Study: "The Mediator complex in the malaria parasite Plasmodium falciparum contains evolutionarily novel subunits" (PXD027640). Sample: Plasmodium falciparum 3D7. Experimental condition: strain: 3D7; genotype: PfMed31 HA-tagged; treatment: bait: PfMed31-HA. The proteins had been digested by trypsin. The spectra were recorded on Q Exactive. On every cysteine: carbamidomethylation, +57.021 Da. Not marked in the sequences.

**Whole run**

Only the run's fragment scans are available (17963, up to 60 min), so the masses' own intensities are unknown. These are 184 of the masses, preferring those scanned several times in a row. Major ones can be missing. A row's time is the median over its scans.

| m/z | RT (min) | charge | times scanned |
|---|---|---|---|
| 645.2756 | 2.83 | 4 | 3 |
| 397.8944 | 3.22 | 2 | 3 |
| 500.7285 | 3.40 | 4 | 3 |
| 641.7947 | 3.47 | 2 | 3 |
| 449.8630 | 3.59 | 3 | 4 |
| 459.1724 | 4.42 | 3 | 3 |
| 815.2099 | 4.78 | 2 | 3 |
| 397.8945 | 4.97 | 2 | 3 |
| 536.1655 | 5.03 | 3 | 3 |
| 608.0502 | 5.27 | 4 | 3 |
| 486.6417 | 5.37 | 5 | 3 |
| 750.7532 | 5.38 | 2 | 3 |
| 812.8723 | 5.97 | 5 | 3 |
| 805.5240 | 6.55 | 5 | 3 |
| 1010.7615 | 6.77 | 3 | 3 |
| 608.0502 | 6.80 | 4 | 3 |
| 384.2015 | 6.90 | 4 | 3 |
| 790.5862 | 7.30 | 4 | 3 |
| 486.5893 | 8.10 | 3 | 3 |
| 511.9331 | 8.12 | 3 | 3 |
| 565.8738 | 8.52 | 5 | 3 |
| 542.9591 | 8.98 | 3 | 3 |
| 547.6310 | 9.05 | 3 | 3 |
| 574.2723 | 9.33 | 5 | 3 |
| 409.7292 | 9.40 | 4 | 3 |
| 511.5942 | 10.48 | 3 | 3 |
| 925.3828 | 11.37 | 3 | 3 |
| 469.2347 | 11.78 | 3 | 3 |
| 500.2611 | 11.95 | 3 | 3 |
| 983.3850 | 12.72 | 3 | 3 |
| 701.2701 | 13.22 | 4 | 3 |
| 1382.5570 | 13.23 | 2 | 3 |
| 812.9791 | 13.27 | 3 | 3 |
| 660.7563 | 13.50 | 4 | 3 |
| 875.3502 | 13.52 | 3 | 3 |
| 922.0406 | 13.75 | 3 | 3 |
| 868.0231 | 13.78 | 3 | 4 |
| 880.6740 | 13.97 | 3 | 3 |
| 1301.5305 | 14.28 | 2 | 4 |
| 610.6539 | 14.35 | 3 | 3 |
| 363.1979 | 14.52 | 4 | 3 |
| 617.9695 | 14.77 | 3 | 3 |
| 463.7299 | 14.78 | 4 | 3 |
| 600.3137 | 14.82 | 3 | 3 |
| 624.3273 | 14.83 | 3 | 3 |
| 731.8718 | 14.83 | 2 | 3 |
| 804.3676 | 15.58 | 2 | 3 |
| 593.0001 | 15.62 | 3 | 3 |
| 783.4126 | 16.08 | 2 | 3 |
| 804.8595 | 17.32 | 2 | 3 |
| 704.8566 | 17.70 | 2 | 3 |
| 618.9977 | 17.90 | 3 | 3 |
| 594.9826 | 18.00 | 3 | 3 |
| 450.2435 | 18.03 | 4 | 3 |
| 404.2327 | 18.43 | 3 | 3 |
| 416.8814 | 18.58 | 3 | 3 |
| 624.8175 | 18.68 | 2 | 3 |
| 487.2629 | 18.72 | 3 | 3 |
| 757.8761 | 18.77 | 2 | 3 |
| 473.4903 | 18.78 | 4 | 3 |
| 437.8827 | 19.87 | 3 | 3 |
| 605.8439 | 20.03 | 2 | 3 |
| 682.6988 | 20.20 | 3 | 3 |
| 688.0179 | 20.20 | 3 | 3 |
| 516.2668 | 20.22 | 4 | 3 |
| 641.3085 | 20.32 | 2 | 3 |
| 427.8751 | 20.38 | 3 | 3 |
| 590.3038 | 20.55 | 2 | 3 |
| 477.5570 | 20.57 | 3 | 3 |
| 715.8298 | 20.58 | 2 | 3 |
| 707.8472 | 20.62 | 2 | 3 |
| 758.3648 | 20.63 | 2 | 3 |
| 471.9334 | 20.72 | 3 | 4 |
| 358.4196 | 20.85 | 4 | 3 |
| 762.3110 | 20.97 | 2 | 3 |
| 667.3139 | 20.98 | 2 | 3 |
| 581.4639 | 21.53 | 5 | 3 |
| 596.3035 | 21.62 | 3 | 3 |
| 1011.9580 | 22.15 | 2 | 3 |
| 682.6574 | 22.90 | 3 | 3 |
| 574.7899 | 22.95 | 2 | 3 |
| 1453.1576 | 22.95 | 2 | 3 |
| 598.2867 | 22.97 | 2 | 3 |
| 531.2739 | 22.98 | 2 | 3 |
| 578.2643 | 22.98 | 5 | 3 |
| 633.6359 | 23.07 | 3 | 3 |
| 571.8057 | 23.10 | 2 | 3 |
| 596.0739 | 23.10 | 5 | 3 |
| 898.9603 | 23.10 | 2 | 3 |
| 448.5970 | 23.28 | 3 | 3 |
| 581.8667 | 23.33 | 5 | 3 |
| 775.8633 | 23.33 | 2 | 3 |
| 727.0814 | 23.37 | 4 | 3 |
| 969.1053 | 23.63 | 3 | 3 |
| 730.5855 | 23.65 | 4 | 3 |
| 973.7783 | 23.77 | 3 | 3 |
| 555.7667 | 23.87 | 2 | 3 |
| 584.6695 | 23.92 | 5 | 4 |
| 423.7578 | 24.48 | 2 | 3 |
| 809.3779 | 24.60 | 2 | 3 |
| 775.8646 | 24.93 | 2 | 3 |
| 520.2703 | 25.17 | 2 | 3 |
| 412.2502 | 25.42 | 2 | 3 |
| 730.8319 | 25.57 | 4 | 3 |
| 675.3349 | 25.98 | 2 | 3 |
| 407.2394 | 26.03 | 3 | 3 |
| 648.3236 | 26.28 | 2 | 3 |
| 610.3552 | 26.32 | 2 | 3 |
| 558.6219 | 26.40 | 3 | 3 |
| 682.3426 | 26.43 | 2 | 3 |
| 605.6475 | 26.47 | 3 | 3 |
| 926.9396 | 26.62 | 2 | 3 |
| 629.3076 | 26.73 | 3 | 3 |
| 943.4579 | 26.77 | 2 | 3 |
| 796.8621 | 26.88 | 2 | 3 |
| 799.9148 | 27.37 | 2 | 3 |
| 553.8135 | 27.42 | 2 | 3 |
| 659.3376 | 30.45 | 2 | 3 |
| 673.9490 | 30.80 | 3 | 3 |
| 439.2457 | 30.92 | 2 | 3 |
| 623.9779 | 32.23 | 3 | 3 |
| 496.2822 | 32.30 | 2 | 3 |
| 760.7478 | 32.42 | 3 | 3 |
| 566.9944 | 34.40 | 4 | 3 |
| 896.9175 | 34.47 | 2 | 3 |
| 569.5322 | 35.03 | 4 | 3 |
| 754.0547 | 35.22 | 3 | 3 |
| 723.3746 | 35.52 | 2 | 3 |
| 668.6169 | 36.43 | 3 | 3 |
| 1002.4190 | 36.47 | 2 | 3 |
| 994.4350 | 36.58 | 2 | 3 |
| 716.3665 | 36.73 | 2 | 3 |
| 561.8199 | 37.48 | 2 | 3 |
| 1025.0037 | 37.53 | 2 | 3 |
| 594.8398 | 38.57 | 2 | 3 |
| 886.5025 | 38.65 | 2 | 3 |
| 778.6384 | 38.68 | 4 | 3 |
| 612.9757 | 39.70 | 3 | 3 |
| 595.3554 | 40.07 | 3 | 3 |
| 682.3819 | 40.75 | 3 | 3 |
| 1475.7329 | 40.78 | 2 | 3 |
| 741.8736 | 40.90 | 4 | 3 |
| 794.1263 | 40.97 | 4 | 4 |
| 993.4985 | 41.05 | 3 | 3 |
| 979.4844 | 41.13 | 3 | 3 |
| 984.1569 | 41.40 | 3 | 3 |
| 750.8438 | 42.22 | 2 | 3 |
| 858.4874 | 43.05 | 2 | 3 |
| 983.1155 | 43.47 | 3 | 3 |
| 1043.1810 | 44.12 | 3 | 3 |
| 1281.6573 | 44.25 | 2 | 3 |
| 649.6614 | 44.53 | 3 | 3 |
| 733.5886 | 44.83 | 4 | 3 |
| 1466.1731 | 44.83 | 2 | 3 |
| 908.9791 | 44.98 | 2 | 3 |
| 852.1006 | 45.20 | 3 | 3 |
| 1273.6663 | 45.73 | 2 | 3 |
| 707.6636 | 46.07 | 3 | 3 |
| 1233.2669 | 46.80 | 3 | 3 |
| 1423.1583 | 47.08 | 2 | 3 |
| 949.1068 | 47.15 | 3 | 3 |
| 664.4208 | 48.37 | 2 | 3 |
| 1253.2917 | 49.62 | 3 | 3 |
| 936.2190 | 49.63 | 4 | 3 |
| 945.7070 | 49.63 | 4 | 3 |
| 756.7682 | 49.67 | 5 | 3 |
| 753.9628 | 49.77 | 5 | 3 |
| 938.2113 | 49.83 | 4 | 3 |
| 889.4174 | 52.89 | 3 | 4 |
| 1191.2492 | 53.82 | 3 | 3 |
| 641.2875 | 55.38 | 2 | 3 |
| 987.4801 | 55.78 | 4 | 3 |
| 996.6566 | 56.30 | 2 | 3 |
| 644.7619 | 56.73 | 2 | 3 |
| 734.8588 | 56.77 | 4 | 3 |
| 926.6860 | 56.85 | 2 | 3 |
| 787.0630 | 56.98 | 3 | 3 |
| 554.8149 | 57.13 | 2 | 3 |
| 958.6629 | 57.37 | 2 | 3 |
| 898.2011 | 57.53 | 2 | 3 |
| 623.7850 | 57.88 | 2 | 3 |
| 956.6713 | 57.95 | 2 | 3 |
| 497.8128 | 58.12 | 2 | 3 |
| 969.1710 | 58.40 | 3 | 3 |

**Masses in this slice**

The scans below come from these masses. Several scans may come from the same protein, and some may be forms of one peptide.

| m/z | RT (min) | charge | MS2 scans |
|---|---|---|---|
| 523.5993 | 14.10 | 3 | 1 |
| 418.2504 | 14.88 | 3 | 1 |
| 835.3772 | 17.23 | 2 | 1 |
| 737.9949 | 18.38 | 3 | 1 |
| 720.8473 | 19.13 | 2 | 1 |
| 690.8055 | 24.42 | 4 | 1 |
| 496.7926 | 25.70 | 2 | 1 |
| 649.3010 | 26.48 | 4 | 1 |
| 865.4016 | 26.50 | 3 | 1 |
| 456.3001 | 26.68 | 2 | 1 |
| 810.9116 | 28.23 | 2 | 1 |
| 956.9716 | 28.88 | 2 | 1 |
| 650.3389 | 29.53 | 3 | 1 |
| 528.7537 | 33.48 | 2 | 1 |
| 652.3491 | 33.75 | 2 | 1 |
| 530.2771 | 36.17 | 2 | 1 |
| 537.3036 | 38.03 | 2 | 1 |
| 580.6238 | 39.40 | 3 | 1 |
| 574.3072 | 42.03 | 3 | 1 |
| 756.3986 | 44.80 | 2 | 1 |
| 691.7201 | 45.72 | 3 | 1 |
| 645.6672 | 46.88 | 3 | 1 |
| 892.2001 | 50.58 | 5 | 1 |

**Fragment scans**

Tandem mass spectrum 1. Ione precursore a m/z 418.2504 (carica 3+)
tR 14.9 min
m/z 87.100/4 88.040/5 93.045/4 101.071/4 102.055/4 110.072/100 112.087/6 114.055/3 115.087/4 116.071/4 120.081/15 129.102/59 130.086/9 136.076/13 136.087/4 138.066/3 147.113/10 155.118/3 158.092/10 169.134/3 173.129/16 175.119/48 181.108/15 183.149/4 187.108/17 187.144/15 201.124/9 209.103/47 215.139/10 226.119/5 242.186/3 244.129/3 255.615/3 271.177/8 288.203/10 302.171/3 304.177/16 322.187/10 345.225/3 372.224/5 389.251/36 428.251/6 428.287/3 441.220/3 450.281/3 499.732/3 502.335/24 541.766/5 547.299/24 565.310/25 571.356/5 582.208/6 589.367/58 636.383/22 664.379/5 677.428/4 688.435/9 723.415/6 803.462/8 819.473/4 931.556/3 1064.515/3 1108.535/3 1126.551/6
Top candidate: HALKDVSLTLR (very strong, 99%)
Labelled peaks: y1 at 175.119 | y2 at 288.203 | y3 at 389.251 | y4 at 502.335 | y5 at 589.367 | y6 at 688.435 | y7 at 803.462 | y8 at 931.556 | b2 at 209.103 | b3 at 322.187 | b4 at 450.281 | b5 at 565.310 | b6 at 664.379 | y1-NH3 at 158.092 | y2-NH3 at 271.177 | y3-NH3 at 372.224 | y5-H2O at 571.356 | b3-H2O at 304.177 | b5-H2O at 547.299 | a2 at 181.108 | a6 at 636.383 | internal-SL-CO at 173.129 | internal-VS at 187.108 | internal-LT-CO at 187.144 | internal-SL at 201.124 | internal-LT at 215.139 | internal-LK at 242.186 | internal-KD at 244.129 | internal-SLT at 302.171 | internal-ALKD at 428.251 | imm(D) at 88.040 | imm(H) at 110.072 | imm(R-NH3) at 112.087

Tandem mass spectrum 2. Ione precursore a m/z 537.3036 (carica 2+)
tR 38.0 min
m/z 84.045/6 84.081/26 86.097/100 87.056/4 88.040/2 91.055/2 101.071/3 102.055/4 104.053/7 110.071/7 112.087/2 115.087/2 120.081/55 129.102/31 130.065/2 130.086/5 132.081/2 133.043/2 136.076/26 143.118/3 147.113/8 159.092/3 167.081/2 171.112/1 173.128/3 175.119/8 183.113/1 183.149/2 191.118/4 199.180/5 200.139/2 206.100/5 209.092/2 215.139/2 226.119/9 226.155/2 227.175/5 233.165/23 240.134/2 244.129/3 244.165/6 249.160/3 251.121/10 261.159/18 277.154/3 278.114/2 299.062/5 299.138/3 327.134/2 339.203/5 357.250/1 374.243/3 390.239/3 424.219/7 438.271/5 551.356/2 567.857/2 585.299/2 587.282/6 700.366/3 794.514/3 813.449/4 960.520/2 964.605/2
Top candidate: IFLLYYNK (very strong, 99%)
Labelled peaks: y1 at 147.113 | y3 at 424.219 | y4 at 587.282 | y5 at 700.366 | y7 at 960.520 | b2 at 261.159 | b3 at 374.243 | b6 at 813.449 | y1-H2O at 129.102 | y1-NH3 at 130.086 | y2-NH3 at 244.129 | a2 at 233.165 | internal-LL-CO at 199.180 | internal-LL at 227.175 | internal-LY-CO at 249.160 | internal-LY at 277.154 | internal-YN at 278.114 | internal-YY-CO at 299.138 | internal-YY at 327.134 | internal-LLY at 390.239 | imm(K-NH3) at 84.081 | imm(L/I) at 86.097 | imm(N) at 87.056 | imm(F) at 120.081 | imm(Y) at 136.076

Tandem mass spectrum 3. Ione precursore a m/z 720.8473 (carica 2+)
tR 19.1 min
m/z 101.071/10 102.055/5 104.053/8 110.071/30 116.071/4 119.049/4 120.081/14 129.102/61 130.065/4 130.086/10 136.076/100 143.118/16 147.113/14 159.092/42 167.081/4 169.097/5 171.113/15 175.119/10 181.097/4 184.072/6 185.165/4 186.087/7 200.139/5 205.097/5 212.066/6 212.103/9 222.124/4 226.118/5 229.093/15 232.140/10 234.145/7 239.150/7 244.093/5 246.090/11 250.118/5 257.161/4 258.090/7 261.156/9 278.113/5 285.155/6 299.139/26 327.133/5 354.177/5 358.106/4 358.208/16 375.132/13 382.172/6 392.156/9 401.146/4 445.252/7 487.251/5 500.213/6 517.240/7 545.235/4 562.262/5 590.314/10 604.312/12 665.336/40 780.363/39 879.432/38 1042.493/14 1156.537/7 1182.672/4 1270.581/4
Top candidate: VANNYVDGYNVGR (very strong, 99%)
Labelled peaks: y1 at 175.119 | y2 at 232.140 | y4 at 445.252 | y6 at 665.336 | y7 at 780.363 | y8 at 879.432 | y9 at 1042.493 | y10 at 1156.537 | y11 at 1270.581 | b2 at 171.113 | b3 at 285.155 | b5 at 562.262 | b4-NH3 at 382.172 | b5-NH3 at 545.235 | a2 at 143.118 | a3 at 257.161 | internal-AN at 186.087 | internal-NN at 229.093 | internal-NY-CO at 250.118 | internal-NY at 278.113 | internal-NNY at 392.156 | imm(Y) at 136.076

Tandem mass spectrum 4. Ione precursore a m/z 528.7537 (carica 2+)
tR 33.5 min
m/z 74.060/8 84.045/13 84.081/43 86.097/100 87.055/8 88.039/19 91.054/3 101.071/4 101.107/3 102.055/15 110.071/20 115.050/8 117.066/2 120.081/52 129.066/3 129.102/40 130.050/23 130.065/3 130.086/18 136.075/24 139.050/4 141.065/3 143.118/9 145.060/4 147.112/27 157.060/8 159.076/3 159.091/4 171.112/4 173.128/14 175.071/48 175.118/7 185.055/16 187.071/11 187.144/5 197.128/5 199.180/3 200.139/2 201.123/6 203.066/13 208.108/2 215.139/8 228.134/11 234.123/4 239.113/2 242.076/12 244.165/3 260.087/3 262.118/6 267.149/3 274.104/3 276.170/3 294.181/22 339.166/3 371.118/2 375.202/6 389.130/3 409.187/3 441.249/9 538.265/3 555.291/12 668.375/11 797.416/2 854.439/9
Top candidate: DSGEINFFK (very strong, 99%)
Labelled peaks: y1 at 147.112 | y2 at 294.181 | y3 at 441.249 | y4 at 555.291 | y5 at 668.375 | y6 at 797.416 | y7 at 854.439 | b2 at 203.066 | b3 at 260.087 | b4 at 389.130 | y1-H2O at 129.102 | y1-NH3 at 130.086 | y2-H2O at 276.170 | y4-NH3 at 538.265 | b2-H2O at 185.055 | b3-H2O at 242.076 | b4-H2O at 371.118 | a1 at 88.039 | a2 at 175.071 | internal-SG-CO at 117.066 | internal-SG at 145.060 | internal-GE-CO at 159.076 | internal-GE at 187.071 | internal-IN-CO at 200.139 | internal-IN at 228.134 | internal-NF-CO at 234.123 | internal-NF at 262.118 | internal-SGE at 274.104 | internal-INF at 375.202 | internal-NFF at 409.187 | imm(E-H2O) at 84.045 | imm(K-NH3) at 84.081 | imm(L/I) at 86.097 | imm(N) at 87.055 | imm(K) at 101.107 | imm(E) at 102.055 | imm(F) at 120.081

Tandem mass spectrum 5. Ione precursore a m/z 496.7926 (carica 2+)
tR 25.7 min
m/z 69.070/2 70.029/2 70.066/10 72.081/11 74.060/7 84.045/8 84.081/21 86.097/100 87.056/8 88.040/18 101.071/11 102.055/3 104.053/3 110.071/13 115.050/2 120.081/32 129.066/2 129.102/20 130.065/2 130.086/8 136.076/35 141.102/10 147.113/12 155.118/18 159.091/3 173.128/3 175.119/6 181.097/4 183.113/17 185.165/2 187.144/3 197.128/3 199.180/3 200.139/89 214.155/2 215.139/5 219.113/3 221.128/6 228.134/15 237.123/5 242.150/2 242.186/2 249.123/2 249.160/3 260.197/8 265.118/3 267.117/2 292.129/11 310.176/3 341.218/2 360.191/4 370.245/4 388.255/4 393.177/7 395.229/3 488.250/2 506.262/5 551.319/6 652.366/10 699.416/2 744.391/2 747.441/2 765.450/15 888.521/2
Top candidate: NILTYQLK (very strong, 99%)
Labelled peaks: y1 at 147.113 | y2 at 260.197 | y3 at 388.255 | y4 at 551.319 | y5 at 652.366 | y6 at 765.450 | b2 at 228.134 | b3 at 341.218 | y1-H2O at 129.102 | y1-NH3 at 130.086 | y2-H2O at 242.186 | y3-H2O at 370.245 | y6-H2O at 747.441 | a1 at 87.056 | a2 at 200.139 | internal-LT-CO at 187.144 | internal-LT-H2O at 197.128 | internal-QL-CO at 214.155 | internal-LT at 215.139 | internal-TY-CO at 237.123 | internal-QL at 242.150 | internal-TY at 265.118 | internal-YQ at 292.129 | internal-TYQ at 393.177 | internal-LTYQ at 506.262 | imm(T) at 74.060 | imm(Q-NH3) at 84.045 | imm(K-NH3) at 84.081 | imm(L/I) at 86.097 | imm(Q) at 101.071 | imm(Y) at 136.076

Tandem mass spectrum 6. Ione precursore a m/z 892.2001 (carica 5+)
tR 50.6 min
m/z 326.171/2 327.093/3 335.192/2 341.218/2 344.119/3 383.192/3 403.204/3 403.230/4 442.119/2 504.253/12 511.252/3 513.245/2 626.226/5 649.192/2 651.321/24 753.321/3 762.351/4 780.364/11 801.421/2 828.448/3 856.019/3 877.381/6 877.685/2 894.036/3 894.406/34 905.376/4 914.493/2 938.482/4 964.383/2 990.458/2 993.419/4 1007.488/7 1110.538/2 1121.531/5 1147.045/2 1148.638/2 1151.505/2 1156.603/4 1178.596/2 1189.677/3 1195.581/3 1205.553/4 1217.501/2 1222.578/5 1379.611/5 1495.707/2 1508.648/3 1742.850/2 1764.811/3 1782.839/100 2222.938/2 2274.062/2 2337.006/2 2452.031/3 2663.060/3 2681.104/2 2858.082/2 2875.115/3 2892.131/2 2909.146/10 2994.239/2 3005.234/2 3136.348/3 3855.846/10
Top candidate: DNNDNNNDDDNNKNNSVDHIDHLFDILVTNINEFTNNR at M+1 (moderate, 75%)
Labelled peaks: y3 at 403.204 | y4 at 504.253 | y5 at 651.321 | y6 at 780.364 | y7 at 894.406 | y8 at 1007.488 | y9 at 1121.531 | y10 at 1222.578 | b3 at 344.119 | b25 at 2909.146 | y6-H2O at 762.351 | y7-NH3 at 877.381 | y8-NH3 at 990.458 | y10-NH3 at 1205.553 | b3-NH3 at 327.093 | b4-NH3 at 442.119 | b25-NH3 at 2892.131 | b26-NH3 at 3005.234 | internal-DHLF at 513.245

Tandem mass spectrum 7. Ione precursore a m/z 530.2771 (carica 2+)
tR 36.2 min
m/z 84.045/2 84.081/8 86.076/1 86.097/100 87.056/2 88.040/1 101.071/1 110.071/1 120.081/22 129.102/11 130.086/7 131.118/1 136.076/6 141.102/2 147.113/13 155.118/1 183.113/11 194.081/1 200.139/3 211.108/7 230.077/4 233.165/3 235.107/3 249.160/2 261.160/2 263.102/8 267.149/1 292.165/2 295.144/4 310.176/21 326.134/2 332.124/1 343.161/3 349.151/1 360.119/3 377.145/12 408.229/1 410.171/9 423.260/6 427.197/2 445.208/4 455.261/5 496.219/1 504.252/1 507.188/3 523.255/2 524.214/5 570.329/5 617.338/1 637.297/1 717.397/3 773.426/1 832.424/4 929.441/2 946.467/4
Top candidate: LNDFFIYK (very strong, 99%)
Labelled peaks: y1 at 147.113 | y2 at 310.176 | y3 at 423.260 | y4 at 570.329 | y5 at 717.397 | y6 at 832.424 | y7 at 946.467 | b3 at 343.161 | b5 at 637.297 | y1-H2O at 129.102 | y1-NH3 at 130.086 | y2-H2O at 292.165 | y7-NH3 at 929.441 | b2-NH3 at 211.108 | b3-NH3 at 326.134 | a2 at 200.139 | internal-ND at 230.077 | internal-FI-CO at 233.165 | internal-DF-CO at 235.107 | internal-FI at 261.160 | internal-DF at 263.102 | internal-FF-CO at 267.149 | internal-FF at 295.144 | internal-NDF at 377.145 | internal-FFI at 408.229 | internal-DFF at 410.171 | internal-DFFI at 523.255 | internal-NDFF at 524.214 | imm(K-NH3) at 84.081 | imm(L/I) at 86.097 | imm(N) at 87.056 | imm(D) at 88.040 | imm(F) at 120.081 | imm(Y) at 136.076

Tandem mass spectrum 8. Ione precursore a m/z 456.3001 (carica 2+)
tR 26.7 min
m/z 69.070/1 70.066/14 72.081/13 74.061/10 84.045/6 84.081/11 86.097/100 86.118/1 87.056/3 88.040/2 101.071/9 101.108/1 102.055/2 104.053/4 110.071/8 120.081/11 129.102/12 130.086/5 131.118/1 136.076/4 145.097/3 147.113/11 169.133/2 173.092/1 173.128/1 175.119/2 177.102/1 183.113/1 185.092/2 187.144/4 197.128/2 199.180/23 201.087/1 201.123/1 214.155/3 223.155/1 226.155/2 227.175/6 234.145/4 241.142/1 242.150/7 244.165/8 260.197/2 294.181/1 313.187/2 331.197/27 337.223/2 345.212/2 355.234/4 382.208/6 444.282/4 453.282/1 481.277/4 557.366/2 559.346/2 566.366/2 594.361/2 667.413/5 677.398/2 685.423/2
Top candidate: LLQIIPSK (very strong, 99%)
Labelled peaks: y1 at 147.113 | y2 at 234.145 | y3 at 331.197 | y4 at 444.282 | y5 at 557.366 | y6 at 685.423 | b2 at 227.175 | b3 at 355.234 | y1-H2O at 129.102 | y1-NH3 at 130.086 | y3-H2O at 313.187 | y6-H2O at 667.413 | b3-H2O at 337.223 | a2 at 199.180 | internal-PS at 185.092 | internal-LQ-CO at 214.155 | internal-LQ at 242.150 | imm(P) at 70.066 | imm(Q-NH3) at 84.045 | imm(K-NH3) at 84.081 | imm(L/I) at 86.097 | imm(Q) at 101.071 | imm(K) at 101.108

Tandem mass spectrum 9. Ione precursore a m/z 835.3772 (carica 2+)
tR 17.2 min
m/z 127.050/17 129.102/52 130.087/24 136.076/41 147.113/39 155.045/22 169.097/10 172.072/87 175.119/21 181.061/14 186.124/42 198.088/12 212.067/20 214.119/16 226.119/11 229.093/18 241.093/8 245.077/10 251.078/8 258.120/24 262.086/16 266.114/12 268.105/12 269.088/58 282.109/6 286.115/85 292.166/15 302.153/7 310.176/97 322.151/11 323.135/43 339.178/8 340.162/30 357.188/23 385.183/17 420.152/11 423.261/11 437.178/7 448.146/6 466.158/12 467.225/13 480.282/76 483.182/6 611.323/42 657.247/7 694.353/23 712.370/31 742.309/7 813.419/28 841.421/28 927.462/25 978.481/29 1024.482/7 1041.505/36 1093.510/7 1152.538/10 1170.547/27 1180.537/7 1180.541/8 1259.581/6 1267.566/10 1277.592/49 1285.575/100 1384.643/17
Top candidate: GNNVDENNTTMGIYK (very strong, 99%)
Labelled peaks: y1 at 147.113 | y2 at 310.176 | y3 at 423.261 | y4 at 480.282 | y5 at 611.323 | y6 at 712.370 | y7 at 813.419 | y8 at 927.462 | y9 at 1041.505 | y10 at 1170.547 | y11 at 1285.575 | y12 at 1384.643 | b2 at 172.072 | b3 at 286.115 | b4 at 385.183 | y1-H2O at 129.102 | y1-NH3 at 130.087 | y2-H2O at 292.166 | y6-H2O at 694.353 | y9-NH3 at 1024.482 | y10-H2O at 1152.538 | y11-H2O at 1267.566 | b2-NH3 at 155.045 | b3-H2O at 268.105 | b3-NH3 at 269.088 | b5-NH3 at 483.182 | a3 at 258.120 | a4 at 357.188 | internal-NV-CO at 186.124 | internal-NV at 214.119 | internal-NN at 229.093 | internal-DE at 245.077 | internal-MGI at 302.153 | imm(Y) at 136.076

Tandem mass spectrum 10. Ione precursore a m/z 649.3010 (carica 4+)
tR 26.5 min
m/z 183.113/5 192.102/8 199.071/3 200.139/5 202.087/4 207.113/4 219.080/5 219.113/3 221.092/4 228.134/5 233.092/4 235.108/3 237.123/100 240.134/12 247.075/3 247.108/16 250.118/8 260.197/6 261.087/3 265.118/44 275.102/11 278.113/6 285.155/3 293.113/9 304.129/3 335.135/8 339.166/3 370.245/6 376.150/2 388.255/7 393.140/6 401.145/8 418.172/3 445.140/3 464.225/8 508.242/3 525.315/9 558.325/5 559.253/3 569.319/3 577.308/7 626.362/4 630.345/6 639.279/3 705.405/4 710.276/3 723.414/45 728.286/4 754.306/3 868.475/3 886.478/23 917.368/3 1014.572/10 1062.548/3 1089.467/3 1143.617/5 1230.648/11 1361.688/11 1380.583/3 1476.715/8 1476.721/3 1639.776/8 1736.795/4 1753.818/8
Top candidate: TYEYGNINYDMSEKYPTHQLK (very strong, 99%)
Labelled peaks: y2 at 260.197 | y3 at 388.255 | y4 at 525.315 | y5 at 626.362 | y6 at 723.414 | y7 at 886.478 | y8 at 1014.572 | y9 at 1143.617 | y10 at 1230.648 | y11 at 1361.688 | y12 at 1476.715 | y13 at 1639.776 | y14 at 1753.818 | b2 at 265.118 | b6 at 728.286 | y3-H2O at 370.245 | y6-H2O at 705.405 | y7-H2O at 868.475 | y14-NH3 at 1736.795 | b2-H2O at 247.108 | b3-H2O at 376.150 | b6-H2O at 710.276 | a2 at 237.123 | internal-NI-CO at 200.139 | internal-MS at 219.080 | internal-YG at 221.092 | internal-NI at 228.134 | internal-DM at 247.075 | internal-NY-CO at 250.118 | internal-YE-H2O at 275.102 | internal-NY at 278.113 | internal-GNI at 285.155 | internal-YE at 293.113 | internal-YGN at 335.135 | internal-NYD at 393.140 | internal-PTHQ at 464.225 | internal-SEKY at 508.242 | internal-PTHQL at 577.308

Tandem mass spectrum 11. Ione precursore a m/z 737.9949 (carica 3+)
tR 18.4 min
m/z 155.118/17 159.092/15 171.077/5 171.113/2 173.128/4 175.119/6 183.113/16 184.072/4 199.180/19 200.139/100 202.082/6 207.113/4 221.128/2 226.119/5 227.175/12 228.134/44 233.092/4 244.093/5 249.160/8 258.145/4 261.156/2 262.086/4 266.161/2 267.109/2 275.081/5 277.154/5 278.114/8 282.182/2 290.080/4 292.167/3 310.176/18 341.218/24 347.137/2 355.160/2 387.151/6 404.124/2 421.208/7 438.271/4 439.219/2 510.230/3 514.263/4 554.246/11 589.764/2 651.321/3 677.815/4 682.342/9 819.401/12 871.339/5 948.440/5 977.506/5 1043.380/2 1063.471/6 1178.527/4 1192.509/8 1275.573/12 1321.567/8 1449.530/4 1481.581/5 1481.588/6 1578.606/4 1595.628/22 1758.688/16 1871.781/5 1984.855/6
Top candidate: NILLYNCEEDEHKDEYK (strong, 90%)
Labelled peaks: y2 at 310.176 | y3 at 439.219 | y4 at 554.246 | y5 at 682.342 | y6 at 819.401 | y7 at 948.440 | y8 at 1063.471 | y9 at 1192.509 | y10 at 1321.567 | y11 at 1481.588 | y12 at 1595.628 | y13 at 1758.688 | y14 at 1871.781 | y15 at 1984.855 | b2 at 228.134 | b3 at 341.218 | y2-H2O at 292.167 | y3-H2O at 421.208 | y12-NH3 at 1578.606 | y13-NH3²⁺ at 871.339 | a2 at 200.139 | internal-IL-CO at 199.180 | internal-IL at 227.175 | internal-LY-CO at 249.160 | internal-CE-CO at 262.086 | internal-HK at 266.161 | internal-EH at 267.109 | internal-NC at 275.081 | internal-LY at 277.154 | internal-YN at 278.114 | internal-CE at 290.080 | internal-NCE at 404.124 | internal-DEHK at 510.230

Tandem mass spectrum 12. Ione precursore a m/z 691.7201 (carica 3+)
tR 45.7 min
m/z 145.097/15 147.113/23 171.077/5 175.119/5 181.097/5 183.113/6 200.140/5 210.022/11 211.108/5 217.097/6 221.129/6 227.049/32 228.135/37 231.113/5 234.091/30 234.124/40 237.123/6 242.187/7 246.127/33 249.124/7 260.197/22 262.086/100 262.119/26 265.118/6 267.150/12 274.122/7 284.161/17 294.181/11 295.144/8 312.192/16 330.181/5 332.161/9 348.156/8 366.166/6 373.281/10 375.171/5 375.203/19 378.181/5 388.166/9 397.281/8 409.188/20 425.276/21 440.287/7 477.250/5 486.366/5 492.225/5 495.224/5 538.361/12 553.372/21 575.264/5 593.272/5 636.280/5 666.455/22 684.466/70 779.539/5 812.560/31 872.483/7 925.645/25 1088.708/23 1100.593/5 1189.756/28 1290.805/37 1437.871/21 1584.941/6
Top candidate: TCINFFTTYIKPTLLLK (very strong, 99%)
Labelled peaks: y1 at 147.113 | y2 at 260.197 | y3 at 373.281 | y4 at 486.366 | y6 at 684.466 | y7 at 812.560 | y8 at 925.645 | y9 at 1088.708 | y10 at 1189.756 | y11 at 1290.805 | y12 at 1437.871 | y13 at 1584.941 | b2 at 262.086 | b3 at 375.171 | b5 at 636.280 | y2-H2O at 242.187 | y6-H2O at 666.455 | a2 at 234.091 | internal-IN-CO at 200.140 | internal-FT-CO at 221.129 | internal-IN at 228.135 | internal-FT-H2O at 231.113 | internal-NF-CO at 234.124 | internal-TY-CO at 237.123 | internal-CI-CO at 246.127 | internal-FT at 249.124 | internal-NF at 262.119 | internal-TY at 265.118 | internal-FF-CO at 267.150 | internal-CI at 274.122 | internal-PTL-H2O at 294.181 | internal-FF at 295.144 | internal-PTL at 312.192 | internal-TTY-H2O at 348.156 | internal-TTY at 366.166 | internal-INF at 375.203 | internal-CIN at 388.166 | internal-NFF at 409.188 | internal-PTLL at 425.276 | internal-IKPT at 440.287 | internal-PTLLL at 538.361

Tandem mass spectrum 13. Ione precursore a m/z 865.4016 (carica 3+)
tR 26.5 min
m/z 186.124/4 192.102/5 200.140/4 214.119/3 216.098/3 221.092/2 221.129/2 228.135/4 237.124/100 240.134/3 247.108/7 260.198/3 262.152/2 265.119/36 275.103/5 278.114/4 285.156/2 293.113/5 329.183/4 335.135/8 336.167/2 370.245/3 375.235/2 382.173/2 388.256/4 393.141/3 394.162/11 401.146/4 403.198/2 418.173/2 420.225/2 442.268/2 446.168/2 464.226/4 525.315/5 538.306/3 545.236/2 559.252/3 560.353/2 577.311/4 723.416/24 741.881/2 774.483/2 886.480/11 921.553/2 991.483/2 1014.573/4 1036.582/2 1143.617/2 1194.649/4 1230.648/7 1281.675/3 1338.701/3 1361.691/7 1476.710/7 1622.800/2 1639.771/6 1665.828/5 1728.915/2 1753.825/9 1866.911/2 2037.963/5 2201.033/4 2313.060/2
Same neutral mass as scan 10, at another charge and at about the same time. Recurring here: that scan's y7, y8, y9, y10, y11, y12, y13 and y14.
Top candidate: TYEYGNINYDMSEKYPTHQLK (very strong, 99%)
Labelled peaks: y2 at 260.198 | y3 at 388.256 | y4 at 525.315 | y6 at 723.416 | y7 at 886.480 | y8 at 1014.573 | y9 at 1143.617 | y10 at 1230.648 | y11 at 1361.691 | y12 at 1476.710 | y13 at 1639.771 | y14 at 1753.825 | y15 at 1866.911 | y17 at 2037.963 | y18 at 2201.033 | b2 at 265.119 | b3 at 394.162 | y3-H2O at 370.245 | y19-NH3 at 2313.060 | b2-H2O at 247.108 | a2 at 237.124 | internal-NI-CO at 200.140 | internal-YG at 221.092 | internal-NI at 228.135 | internal-YE-H2O at 275.103 | internal-NY at 278.114 | internal-GNI at 285.156 | internal-YE at 293.113 | internal-YGN at 335.135 | internal-PTH at 336.167 | internal-NYD at 393.141 | internal-PTHQ at 464.226 | internal-PTHQL at 577.311

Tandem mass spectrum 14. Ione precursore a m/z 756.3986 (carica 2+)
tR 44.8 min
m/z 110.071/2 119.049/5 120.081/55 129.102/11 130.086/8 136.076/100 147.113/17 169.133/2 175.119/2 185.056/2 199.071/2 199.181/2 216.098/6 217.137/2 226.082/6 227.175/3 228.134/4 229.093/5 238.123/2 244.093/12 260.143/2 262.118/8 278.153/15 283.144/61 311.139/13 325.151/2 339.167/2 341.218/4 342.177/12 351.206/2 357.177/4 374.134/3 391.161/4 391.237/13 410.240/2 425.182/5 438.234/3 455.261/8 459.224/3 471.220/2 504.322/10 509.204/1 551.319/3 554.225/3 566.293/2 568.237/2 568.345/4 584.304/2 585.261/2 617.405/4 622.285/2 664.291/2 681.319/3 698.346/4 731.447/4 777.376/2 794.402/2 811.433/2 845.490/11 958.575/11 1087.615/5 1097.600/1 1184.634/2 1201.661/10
Top candidate: YFNELNNLLLMK (very strong, 99%)
Labelled peaks: y1 at 147.113 | y2 at 278.153 | y3 at 391.237 | y4 at 504.322 | y5 at 617.405 | y6 at 731.447 | y7 at 845.490 | y8 at 958.575 | y9 at 1087.615 | y10 at 1201.661 | b2 at 311.139 | b3 at 425.182 | b4 at 554.225 | y1-H2O at 129.102 | y1-NH3 at 130.086 | y2-H2O at 260.143 | y10-NH3 at 1184.634 | a2 at 283.144 | internal-LL-CO at 199.181 | internal-NE-CO at 216.098 | internal-NE-H2O at 226.082 | internal-LL at 227.175 | internal-LN at 228.134 | internal-NN at 229.093 | internal-NE at 244.093 | internal-FN at 262.118 | internal-NEL-H2O at 339.167 | internal-NLL at 341.218 | internal-LNN at 342.177 | internal-NEL at 357.177 | internal-FNE at 391.161 | internal-LNNL at 455.261 | internal-NELN at 471.220 | imm(F) at 120.081 | imm(Y) at 136.076

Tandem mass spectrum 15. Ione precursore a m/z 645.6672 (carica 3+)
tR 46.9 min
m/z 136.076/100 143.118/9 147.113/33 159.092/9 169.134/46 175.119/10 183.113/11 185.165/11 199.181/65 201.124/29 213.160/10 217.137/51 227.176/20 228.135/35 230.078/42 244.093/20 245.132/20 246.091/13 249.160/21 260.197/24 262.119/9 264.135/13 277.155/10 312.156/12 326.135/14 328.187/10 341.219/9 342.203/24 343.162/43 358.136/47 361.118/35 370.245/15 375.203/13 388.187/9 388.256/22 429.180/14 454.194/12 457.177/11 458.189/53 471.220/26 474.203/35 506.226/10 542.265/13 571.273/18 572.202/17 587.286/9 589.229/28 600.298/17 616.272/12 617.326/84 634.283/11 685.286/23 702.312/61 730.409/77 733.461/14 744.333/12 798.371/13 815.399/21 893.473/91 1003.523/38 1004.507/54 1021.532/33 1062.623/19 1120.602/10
Top candidate: IMNDLDLVQYLNDQIK (very strong, 99%)
Labelled peaks: y1 at 147.113 | y2 at 260.197 | y3 at 388.256 | y5 at 617.326 | y6 at 730.409 | y7 at 893.473 | y8 at 1021.532 | y9 at 1120.602 | b2 at 245.132 | b4 at 474.203 | b5 at 587.286 | b6 at 702.312 | b7 at 815.399 | y3-H2O at 370.245 | y5-NH3 at 600.298 | y8-H2O at 1003.523 | y8-NH3 at 1004.507 | b4-NH3 at 457.177 | b6-NH3 at 685.286 | b7-NH3 at 798.371 | a2 at 217.137 | internal-LV-CO at 185.165 | internal-LV at 213.160 | internal-VQ at 228.135 | internal-ND at 230.078 | internal-DQ at 244.093 | internal-MN at 246.091 | internal-YL-CO at 249.160 | internal-YL at 277.155 | internal-DLV at 328.187 | internal-LVQ at 341.219 | internal-LDL at 342.203 | internal-NDL at 343.162 | internal-NDQ at 358.136 | internal-MND at 361.118 | internal-NDLD at 458.189 | internal-LNDQ at 471.220 | internal-YLND at 506.226 | imm(Y) at 136.076

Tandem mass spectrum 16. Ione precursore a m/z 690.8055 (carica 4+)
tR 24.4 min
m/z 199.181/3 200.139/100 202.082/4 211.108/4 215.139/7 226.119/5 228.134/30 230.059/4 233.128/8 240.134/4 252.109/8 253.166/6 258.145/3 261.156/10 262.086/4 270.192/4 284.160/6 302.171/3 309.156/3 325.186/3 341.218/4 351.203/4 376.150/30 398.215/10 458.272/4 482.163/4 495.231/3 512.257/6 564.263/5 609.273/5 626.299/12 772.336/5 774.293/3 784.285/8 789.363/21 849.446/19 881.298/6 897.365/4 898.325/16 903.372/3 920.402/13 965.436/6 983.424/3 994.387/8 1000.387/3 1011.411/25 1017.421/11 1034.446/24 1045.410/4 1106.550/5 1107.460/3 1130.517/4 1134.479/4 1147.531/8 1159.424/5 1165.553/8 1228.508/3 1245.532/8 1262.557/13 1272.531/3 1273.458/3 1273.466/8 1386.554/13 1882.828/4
Top candidate: NIINSTNHDDNPYDINMYNNHNK (very strong, 99%)
Labelled peaks: y2 at 261.156 | y3 at 398.215 | y4 at 512.257 | y5 at 626.299 | y6 at 789.363 | y7 at 920.402 | y8 at 1034.446 | y9 at 1147.531 | y10 at 1262.557 | b2 at 228.134 | b3 at 341.218 | y4-NH3 at 495.231 | y5-NH3 at 609.273 | y6-NH3 at 772.336 | y7-NH3 at 903.372 | y8-NH3 at 1017.421 | y10-NH3 at 1245.532 | b2-NH3 at 211.108 | b10-NH3 at 1107.460 | a2 at 200.139 | internal-NS at 202.082 | internal-NH at 252.109 | internal-PYD at 376.150 | internal-NHDD at 482.163

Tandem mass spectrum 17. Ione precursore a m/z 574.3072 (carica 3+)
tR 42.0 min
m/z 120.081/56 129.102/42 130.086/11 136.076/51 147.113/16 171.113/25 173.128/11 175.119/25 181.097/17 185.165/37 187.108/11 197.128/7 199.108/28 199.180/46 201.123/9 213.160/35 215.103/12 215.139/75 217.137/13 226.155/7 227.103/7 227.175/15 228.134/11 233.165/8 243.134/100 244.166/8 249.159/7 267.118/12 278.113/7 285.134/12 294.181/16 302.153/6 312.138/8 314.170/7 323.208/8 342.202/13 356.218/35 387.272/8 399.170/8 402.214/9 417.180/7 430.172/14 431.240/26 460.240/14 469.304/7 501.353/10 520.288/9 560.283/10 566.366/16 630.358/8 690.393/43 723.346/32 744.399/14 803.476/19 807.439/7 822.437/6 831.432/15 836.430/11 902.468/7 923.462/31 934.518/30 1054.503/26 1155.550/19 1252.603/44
Top candidate: IELIPTMSIYEHFK (strong, 90%)
Labelled peaks: y1 at 147.113 | y2 at 294.181 | y3 at 431.240 | y4 at 560.283 | y5 at 723.346 | y6 at 836.430 | y7 at 923.462 | y8 at 1054.503 | y9 at 1155.550 | y10 at 1252.603 | b2 at 243.134 | b3 at 356.218 | b4 at 469.304 | y1-H2O at 129.102 | y1-NH3 at 130.086 | a2 at 215.139 | internal-PT-CO at 171.113 | internal-SI-CO at 173.128 | internal-PT-H2O at 181.097 | internal-PT at 199.108 | internal-LI-CO at 199.180 | internal-SI at 201.123 | internal-LI at 227.175 | internal-HF at 285.134 | internal-PTMS at 417.180 | internal-YEH at 430.172 | imm(F) at 120.081 | imm(Y) at 136.076

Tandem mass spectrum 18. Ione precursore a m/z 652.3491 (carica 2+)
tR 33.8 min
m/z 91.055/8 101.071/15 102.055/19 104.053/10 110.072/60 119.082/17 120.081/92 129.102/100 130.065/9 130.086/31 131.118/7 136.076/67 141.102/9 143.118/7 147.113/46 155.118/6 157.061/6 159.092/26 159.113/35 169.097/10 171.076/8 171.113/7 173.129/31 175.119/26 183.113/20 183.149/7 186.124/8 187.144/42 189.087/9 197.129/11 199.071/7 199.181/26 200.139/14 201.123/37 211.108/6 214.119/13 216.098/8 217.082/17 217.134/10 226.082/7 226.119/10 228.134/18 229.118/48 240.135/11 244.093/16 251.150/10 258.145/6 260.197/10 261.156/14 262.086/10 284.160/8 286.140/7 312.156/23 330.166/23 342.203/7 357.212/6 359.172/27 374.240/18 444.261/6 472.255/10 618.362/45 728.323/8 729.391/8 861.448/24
Top candidate: IDTLNEPFNIK (very strong, 99%)
Labelled peaks: y1 at 147.113 | y2 at 260.197 | y3 at 374.240 | y5 at 618.362 | y7 at 861.448 | b2 at 229.118 | b3 at 330.166 | y1-H2O at 129.102 | y1-NH3 at 130.086 | y3-NH3 at 357.212 | y6-H2O at 729.391 | b2-H2O at 211.108 | b3-H2O at 312.156 | a2 at 201.123 | internal-PFN at 359.172 | internal-PFNI at 472.255 | imm(E) at 102.055 | imm(F) at 120.081

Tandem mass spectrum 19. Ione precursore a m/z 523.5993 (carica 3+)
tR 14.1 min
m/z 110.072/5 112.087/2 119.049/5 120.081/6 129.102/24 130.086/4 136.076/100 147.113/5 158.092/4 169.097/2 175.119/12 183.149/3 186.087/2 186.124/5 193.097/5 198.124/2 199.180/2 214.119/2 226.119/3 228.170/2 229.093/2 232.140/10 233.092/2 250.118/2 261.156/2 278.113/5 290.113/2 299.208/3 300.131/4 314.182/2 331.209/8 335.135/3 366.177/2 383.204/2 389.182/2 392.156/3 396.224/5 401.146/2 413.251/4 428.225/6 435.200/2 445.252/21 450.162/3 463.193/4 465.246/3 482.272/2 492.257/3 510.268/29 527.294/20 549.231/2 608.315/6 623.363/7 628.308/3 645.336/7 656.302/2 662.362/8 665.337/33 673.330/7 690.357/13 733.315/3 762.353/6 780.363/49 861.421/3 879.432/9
Relative to scan 3, this peptide measures about 128.10 Da heavier. Shared peaks include scan 3's y1, y2, y4, y6, y7 and y8. Moved by the same mass: scan 3's b2 to 299.208 (b3 here), b3 to 413.251 (b4 here), b5 to 690.357 (b6 here).
Top candidate: KVANNYVDGYNVGR (very strong, 99%)
Labelled peaks: y1 at 175.119 | y2 at 232.140 | y3 at 331.209 | y4 at 445.252 | y5 at 608.315 | y6 at 665.337 | y7 at 780.363 | y8 at 879.432 | b2 at 228.170 | b3 at 299.208 | b4 at 413.251 | b5 at 527.294 | b6 at 690.357 | y1-NH3 at 158.092 | y3-NH3 at 314.182 | y4-NH3 at 428.225 | y7-H2O at 762.353 | y8-H2O at 861.421 | b4-NH3 at 396.224 | b4-H2O²⁺ at 198.124 | b5-NH3 at 510.268 | b6-NH3 at 673.330 | a6 at 662.362 | internal-AN at 186.087 | internal-NV-CO at 186.124 | internal-NV at 214.119 | internal-NN at 229.093 | internal-NY-CO at 250.118 | internal-NY at 278.113 | internal-ANN at 300.131 | internal-GYN at 335.135 | internal-NNY at 392.156 | internal-DGYN at 450.162 | internal-ANNY at 463.193 | imm(R-NH3) at 112.087 | imm(Y) at 136.076

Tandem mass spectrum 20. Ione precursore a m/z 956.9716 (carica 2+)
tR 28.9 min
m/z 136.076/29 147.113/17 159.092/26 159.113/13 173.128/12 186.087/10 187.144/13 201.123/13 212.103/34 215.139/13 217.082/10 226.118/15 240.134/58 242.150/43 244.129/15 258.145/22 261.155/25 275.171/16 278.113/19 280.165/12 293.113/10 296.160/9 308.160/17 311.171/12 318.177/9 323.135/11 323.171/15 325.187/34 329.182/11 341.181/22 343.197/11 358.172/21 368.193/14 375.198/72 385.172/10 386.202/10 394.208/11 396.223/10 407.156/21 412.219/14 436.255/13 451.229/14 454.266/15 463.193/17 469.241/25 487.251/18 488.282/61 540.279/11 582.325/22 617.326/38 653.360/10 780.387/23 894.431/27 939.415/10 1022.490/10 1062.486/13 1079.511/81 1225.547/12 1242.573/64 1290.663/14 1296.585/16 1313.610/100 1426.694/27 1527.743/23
Top candidate: GSLQTIAYGQNYEINNK (very strong, 99%)
Labelled peaks: y1 at 147.113 | y2 at 261.155 | y3 at 375.198 | y4 at 488.282 | y5 at 617.326 | y6 at 780.387 | y7 at 894.431 | y8 at 1022.490 | y9 at 1079.511 | y10 at 1242.573 | y11 at 1313.610 | y12 at 1426.694 | y13 at 1527.743 | b3 at 258.145 | b4 at 386.202 | b5 at 487.251 | y2-NH3 at 244.129 | y3-NH3 at 358.172 | y9-NH3 at 1062.486 | y10-NH3 at 1225.547 | y11-NH3 at 1296.585 | b3-H2O at 240.134 | b4-H2O at 368.193 | b5-H2O at 469.241 | b6-H2O at 582.325 | b7-H2O at 653.360 | internal-SL-CO at 173.128 | internal-GQ at 186.087 | internal-TI-CO at 187.144 | internal-SL at 201.123 | internal-TI at 215.139 | internal-LQ at 242.150 | internal-NY at 278.113 | internal-YE at 293.113 | internal-SLQ-H2O at 311.171 | internal-LQT-H2O at 325.187 | internal-SLQ at 329.182 | internal-LQT at 343.197 | internal-NYE at 407.156 | internal-YGQN at 463.193 | imm(Y) at 136.076

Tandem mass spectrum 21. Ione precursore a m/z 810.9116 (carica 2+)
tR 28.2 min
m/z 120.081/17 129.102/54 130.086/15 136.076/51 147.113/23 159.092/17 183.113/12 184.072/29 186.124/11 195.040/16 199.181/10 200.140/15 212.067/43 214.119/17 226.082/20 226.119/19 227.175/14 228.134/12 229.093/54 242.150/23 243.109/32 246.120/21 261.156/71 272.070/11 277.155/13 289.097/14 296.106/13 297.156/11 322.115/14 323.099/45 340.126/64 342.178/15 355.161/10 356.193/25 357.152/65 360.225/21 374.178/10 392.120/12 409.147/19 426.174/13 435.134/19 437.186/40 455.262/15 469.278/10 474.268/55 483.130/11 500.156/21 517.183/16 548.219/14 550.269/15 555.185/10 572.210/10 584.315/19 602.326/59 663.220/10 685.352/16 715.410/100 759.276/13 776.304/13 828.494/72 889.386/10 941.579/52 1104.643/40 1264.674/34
Top candidate: NNQCYLIIQNVNK (very strong, 99%)
Labelled peaks: y1 at 147.113 | y2 at 261.156 | y3 at 360.225 | y4 at 474.268 | y5 at 602.326 | y6 at 715.410 | y7 at 828.494 | y8 at 941.579 | y9 at 1104.643 | y10 at 1264.674 | b2 at 229.093 | b3 at 357.152 | b4 at 517.183 | y1-H2O at 129.102 | y1-NH3 at 130.086 | b2-NH3 at 212.067 | b3-NH3 at 340.126 | b4-NH3 at 500.156 | b5-NH3 at 663.220 | b6-NH3 at 776.304 | b7-NH3 at 889.386 | internal-NV-CO at 186.124 | internal-LI-CO at 199.181 | internal-NV at 214.119 | internal-LI at 227.175 | internal-IQ at 242.150 | internal-NQ at 243.109 | internal-YL at 277.155 | internal-QC at 289.097 | internal-QNV at 342.178 | internal-IQN at 356.193 | internal-CYL at 437.186 | internal-IQNV at 455.262 | internal-IIQN at 469.278 | internal-CYLI at 550.269 | imm(Y) at 136.076

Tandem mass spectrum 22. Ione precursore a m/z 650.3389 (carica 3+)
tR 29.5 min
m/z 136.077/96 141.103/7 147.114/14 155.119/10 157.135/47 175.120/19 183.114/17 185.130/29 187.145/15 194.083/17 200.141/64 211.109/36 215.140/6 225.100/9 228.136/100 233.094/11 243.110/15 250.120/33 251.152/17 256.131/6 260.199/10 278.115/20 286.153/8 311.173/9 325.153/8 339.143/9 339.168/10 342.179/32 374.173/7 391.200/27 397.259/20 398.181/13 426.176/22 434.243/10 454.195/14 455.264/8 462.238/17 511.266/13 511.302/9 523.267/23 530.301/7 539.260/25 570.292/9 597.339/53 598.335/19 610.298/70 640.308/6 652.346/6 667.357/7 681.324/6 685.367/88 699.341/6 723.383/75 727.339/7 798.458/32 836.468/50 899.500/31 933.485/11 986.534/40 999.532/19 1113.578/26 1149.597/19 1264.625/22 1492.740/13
Top candidate: VQNIDLDYSTISSNHLK at M+2 (strong, 90%)
Labelled peaks: y1 at 147.114 | y2 at 260.199 | y3 at 397.259 | y4 at 511.302 | y5 at 598.335 | y6 at 685.367 | y7 at 798.458 | y8 at 899.500 | y9 at 986.534 | y10 at 1149.597 | y11 at 1264.625 | y13 at 1492.740 | b2 at 228.136 | b3 at 342.179 | b4 at 455.264 | b5 at 570.292 | y6-H2O at 667.357 | b2-NH3 at 211.109 | b3-NH3 at 325.153 | a2 at 200.141 | internal-TI-CO at 187.145 | internal-TI at 215.140 | internal-QN at 243.110 | internal-HL at 251.152 | internal-SNH at 339.143 | internal-SSNH at 426.176 | imm(Y) at 136.077

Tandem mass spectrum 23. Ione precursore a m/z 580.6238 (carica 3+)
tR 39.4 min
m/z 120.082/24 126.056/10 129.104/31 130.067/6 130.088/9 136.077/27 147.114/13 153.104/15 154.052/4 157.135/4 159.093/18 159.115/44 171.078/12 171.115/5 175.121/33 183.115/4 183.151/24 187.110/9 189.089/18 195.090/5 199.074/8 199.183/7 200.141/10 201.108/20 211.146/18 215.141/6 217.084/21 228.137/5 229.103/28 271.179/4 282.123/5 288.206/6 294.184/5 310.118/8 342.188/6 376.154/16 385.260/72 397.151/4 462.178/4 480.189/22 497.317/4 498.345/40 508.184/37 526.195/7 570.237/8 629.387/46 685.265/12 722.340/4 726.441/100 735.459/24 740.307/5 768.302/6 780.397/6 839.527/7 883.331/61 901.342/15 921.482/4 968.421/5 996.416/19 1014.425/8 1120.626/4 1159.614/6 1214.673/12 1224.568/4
Top candidate: ESN[Deamidated]GHPYDIPMIPLR (strong, 90%)
Labelled peaks: y1 at 175.121 | y2 at 288.206 | y3 at 385.260 | y4 at 498.345 | y5 at 629.387 | y6 at 726.441 | y7 at 839.527 | y10 at 1214.673 | b2 at 217.084 | b5 at 526.195 | b8 at 901.342 | b9 at 1014.425 | y2-NH3 at 271.179 | b2-H2O at 199.074 | b5-H2O at 508.184 | b7-H2O at 768.302 | b8-H2O at 883.331 | b9-H2O at 996.416 | a2 at 189.089 | internal-IP-CO at 183.151 | internal-GH at 195.090 | internal-PM-CO at 201.108 | internal-IP at 211.146 | internal-PM at 229.103 | internal-N[Deamidated]GH at 310.118 | internal-IPM at 342.188 | internal-PYD at 376.154 | internal-SN[Deamidated]GH at 397.151 | imm(Y) at 136.077

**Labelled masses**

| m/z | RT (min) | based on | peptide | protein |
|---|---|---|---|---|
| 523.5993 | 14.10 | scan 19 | KVANNYVDGYNVGR | ABC transporter I family member 1, putative (O97278) |
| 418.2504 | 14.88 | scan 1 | HALKDVSLTLR | ABC transporter I family member 1, putative (O97278) |
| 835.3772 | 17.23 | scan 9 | GNNVDENNTTMGIYK | ABC transporter I family member 1, putative (O97278) |
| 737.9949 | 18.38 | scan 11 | NILLYNCEEDEHKDEYK | ABC transporter I family member 1, putative (O97278) |
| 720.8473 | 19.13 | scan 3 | VANNYVDGYNVGR | ABC transporter I family member 1, putative (O97278) |
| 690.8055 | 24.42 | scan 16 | NIINSTNHDDNPYDINMYNNHNK | ABC transporter I family member 1, putative (O97278) |
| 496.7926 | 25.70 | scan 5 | NILTYQLK | ABC transporter I family member 1, putative (O97278) |
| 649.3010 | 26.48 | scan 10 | TYEYGNINYDMSEKYPTHQLK | ABC transporter I family member 1, putative (O97278) |
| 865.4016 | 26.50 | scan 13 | TYEYGNINYDMSEKYPTHQLK | ABC transporter I family member 1, putative (O97278) |
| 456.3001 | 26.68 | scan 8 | LLQIIPSK | ABC transporter I family member 1, putative (O97278) |
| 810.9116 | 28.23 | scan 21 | NNQCYLIIQNVNK | ABC transporter I family member 1, putative (O97278) |
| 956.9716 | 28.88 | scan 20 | GSLQTIAYGQNYEINNK | ABC transporter I family member 1, putative (O97278) |
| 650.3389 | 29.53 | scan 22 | VQNIDLDYSTISSNHLK at M+2 | ABC transporter I family member 1, putative (O97278) |
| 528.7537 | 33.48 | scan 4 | DSGEINFFK | ABC transporter I family member 1, putative (O97278) |
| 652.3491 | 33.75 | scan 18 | IDTLNEPFNIK | ABC transporter I family member 1, putative (O97278) |
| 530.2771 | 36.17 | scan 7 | LNDFFIYK | ABC transporter I family member 1, putative (O97278) |
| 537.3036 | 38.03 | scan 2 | IFLLYYNK | ABC transporter I family member 1, putative (O97278) |
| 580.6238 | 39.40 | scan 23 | ESN[Deamidated]GHPYDIPMIPLR | ABC transporter I family member 1, putative (O97278) |
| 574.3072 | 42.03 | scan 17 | IELIPTMSIYEHFK | ABC transporter I family member 1, putative (O97278) |
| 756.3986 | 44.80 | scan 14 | YFNELNNLLLMK | ABC transporter I family member 1, putative (O97278) |
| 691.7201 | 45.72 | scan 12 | TCINFFTTYIKPTLLLK | ABC transporter I family member 1, putative (O97278) |
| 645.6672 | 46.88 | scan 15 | IMNDLDLVQYLNDQIK | ABC transporter I family member 1, putative (O97278) |
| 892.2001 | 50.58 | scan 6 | DNNDNNNDDDNNKNNSVDHIDHLFDILVTNINEFTNNR at M+1 (uncertain) | ABC transporter I family member 1, putative (O97278), if the peptide is right |

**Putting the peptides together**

- Scans 1, 2, 3, 4, 5, 7, 8, 9, 10, 11, 12, 13, 14, 15, 16, 17, 18, 19, 20, 21, 22 and 23: 21 peptides of ABC transporter I family member 1, putative (PF3D7_0319700, O97278). These scans cover residues 552-559, 808-828, 873-887, 919-931, 937-947, 976-984, 1100-1107, 1121-1136, 1269-1282, 1387-1394, 1442-1453, 1479-1501, 1593-1609, 1647-1663, 1991-2001, 2260-2267, 2346-2360, 2502-2518, 2543-2556 and 2639-2655 of its 3133 residues. Scan 6 may belong here too.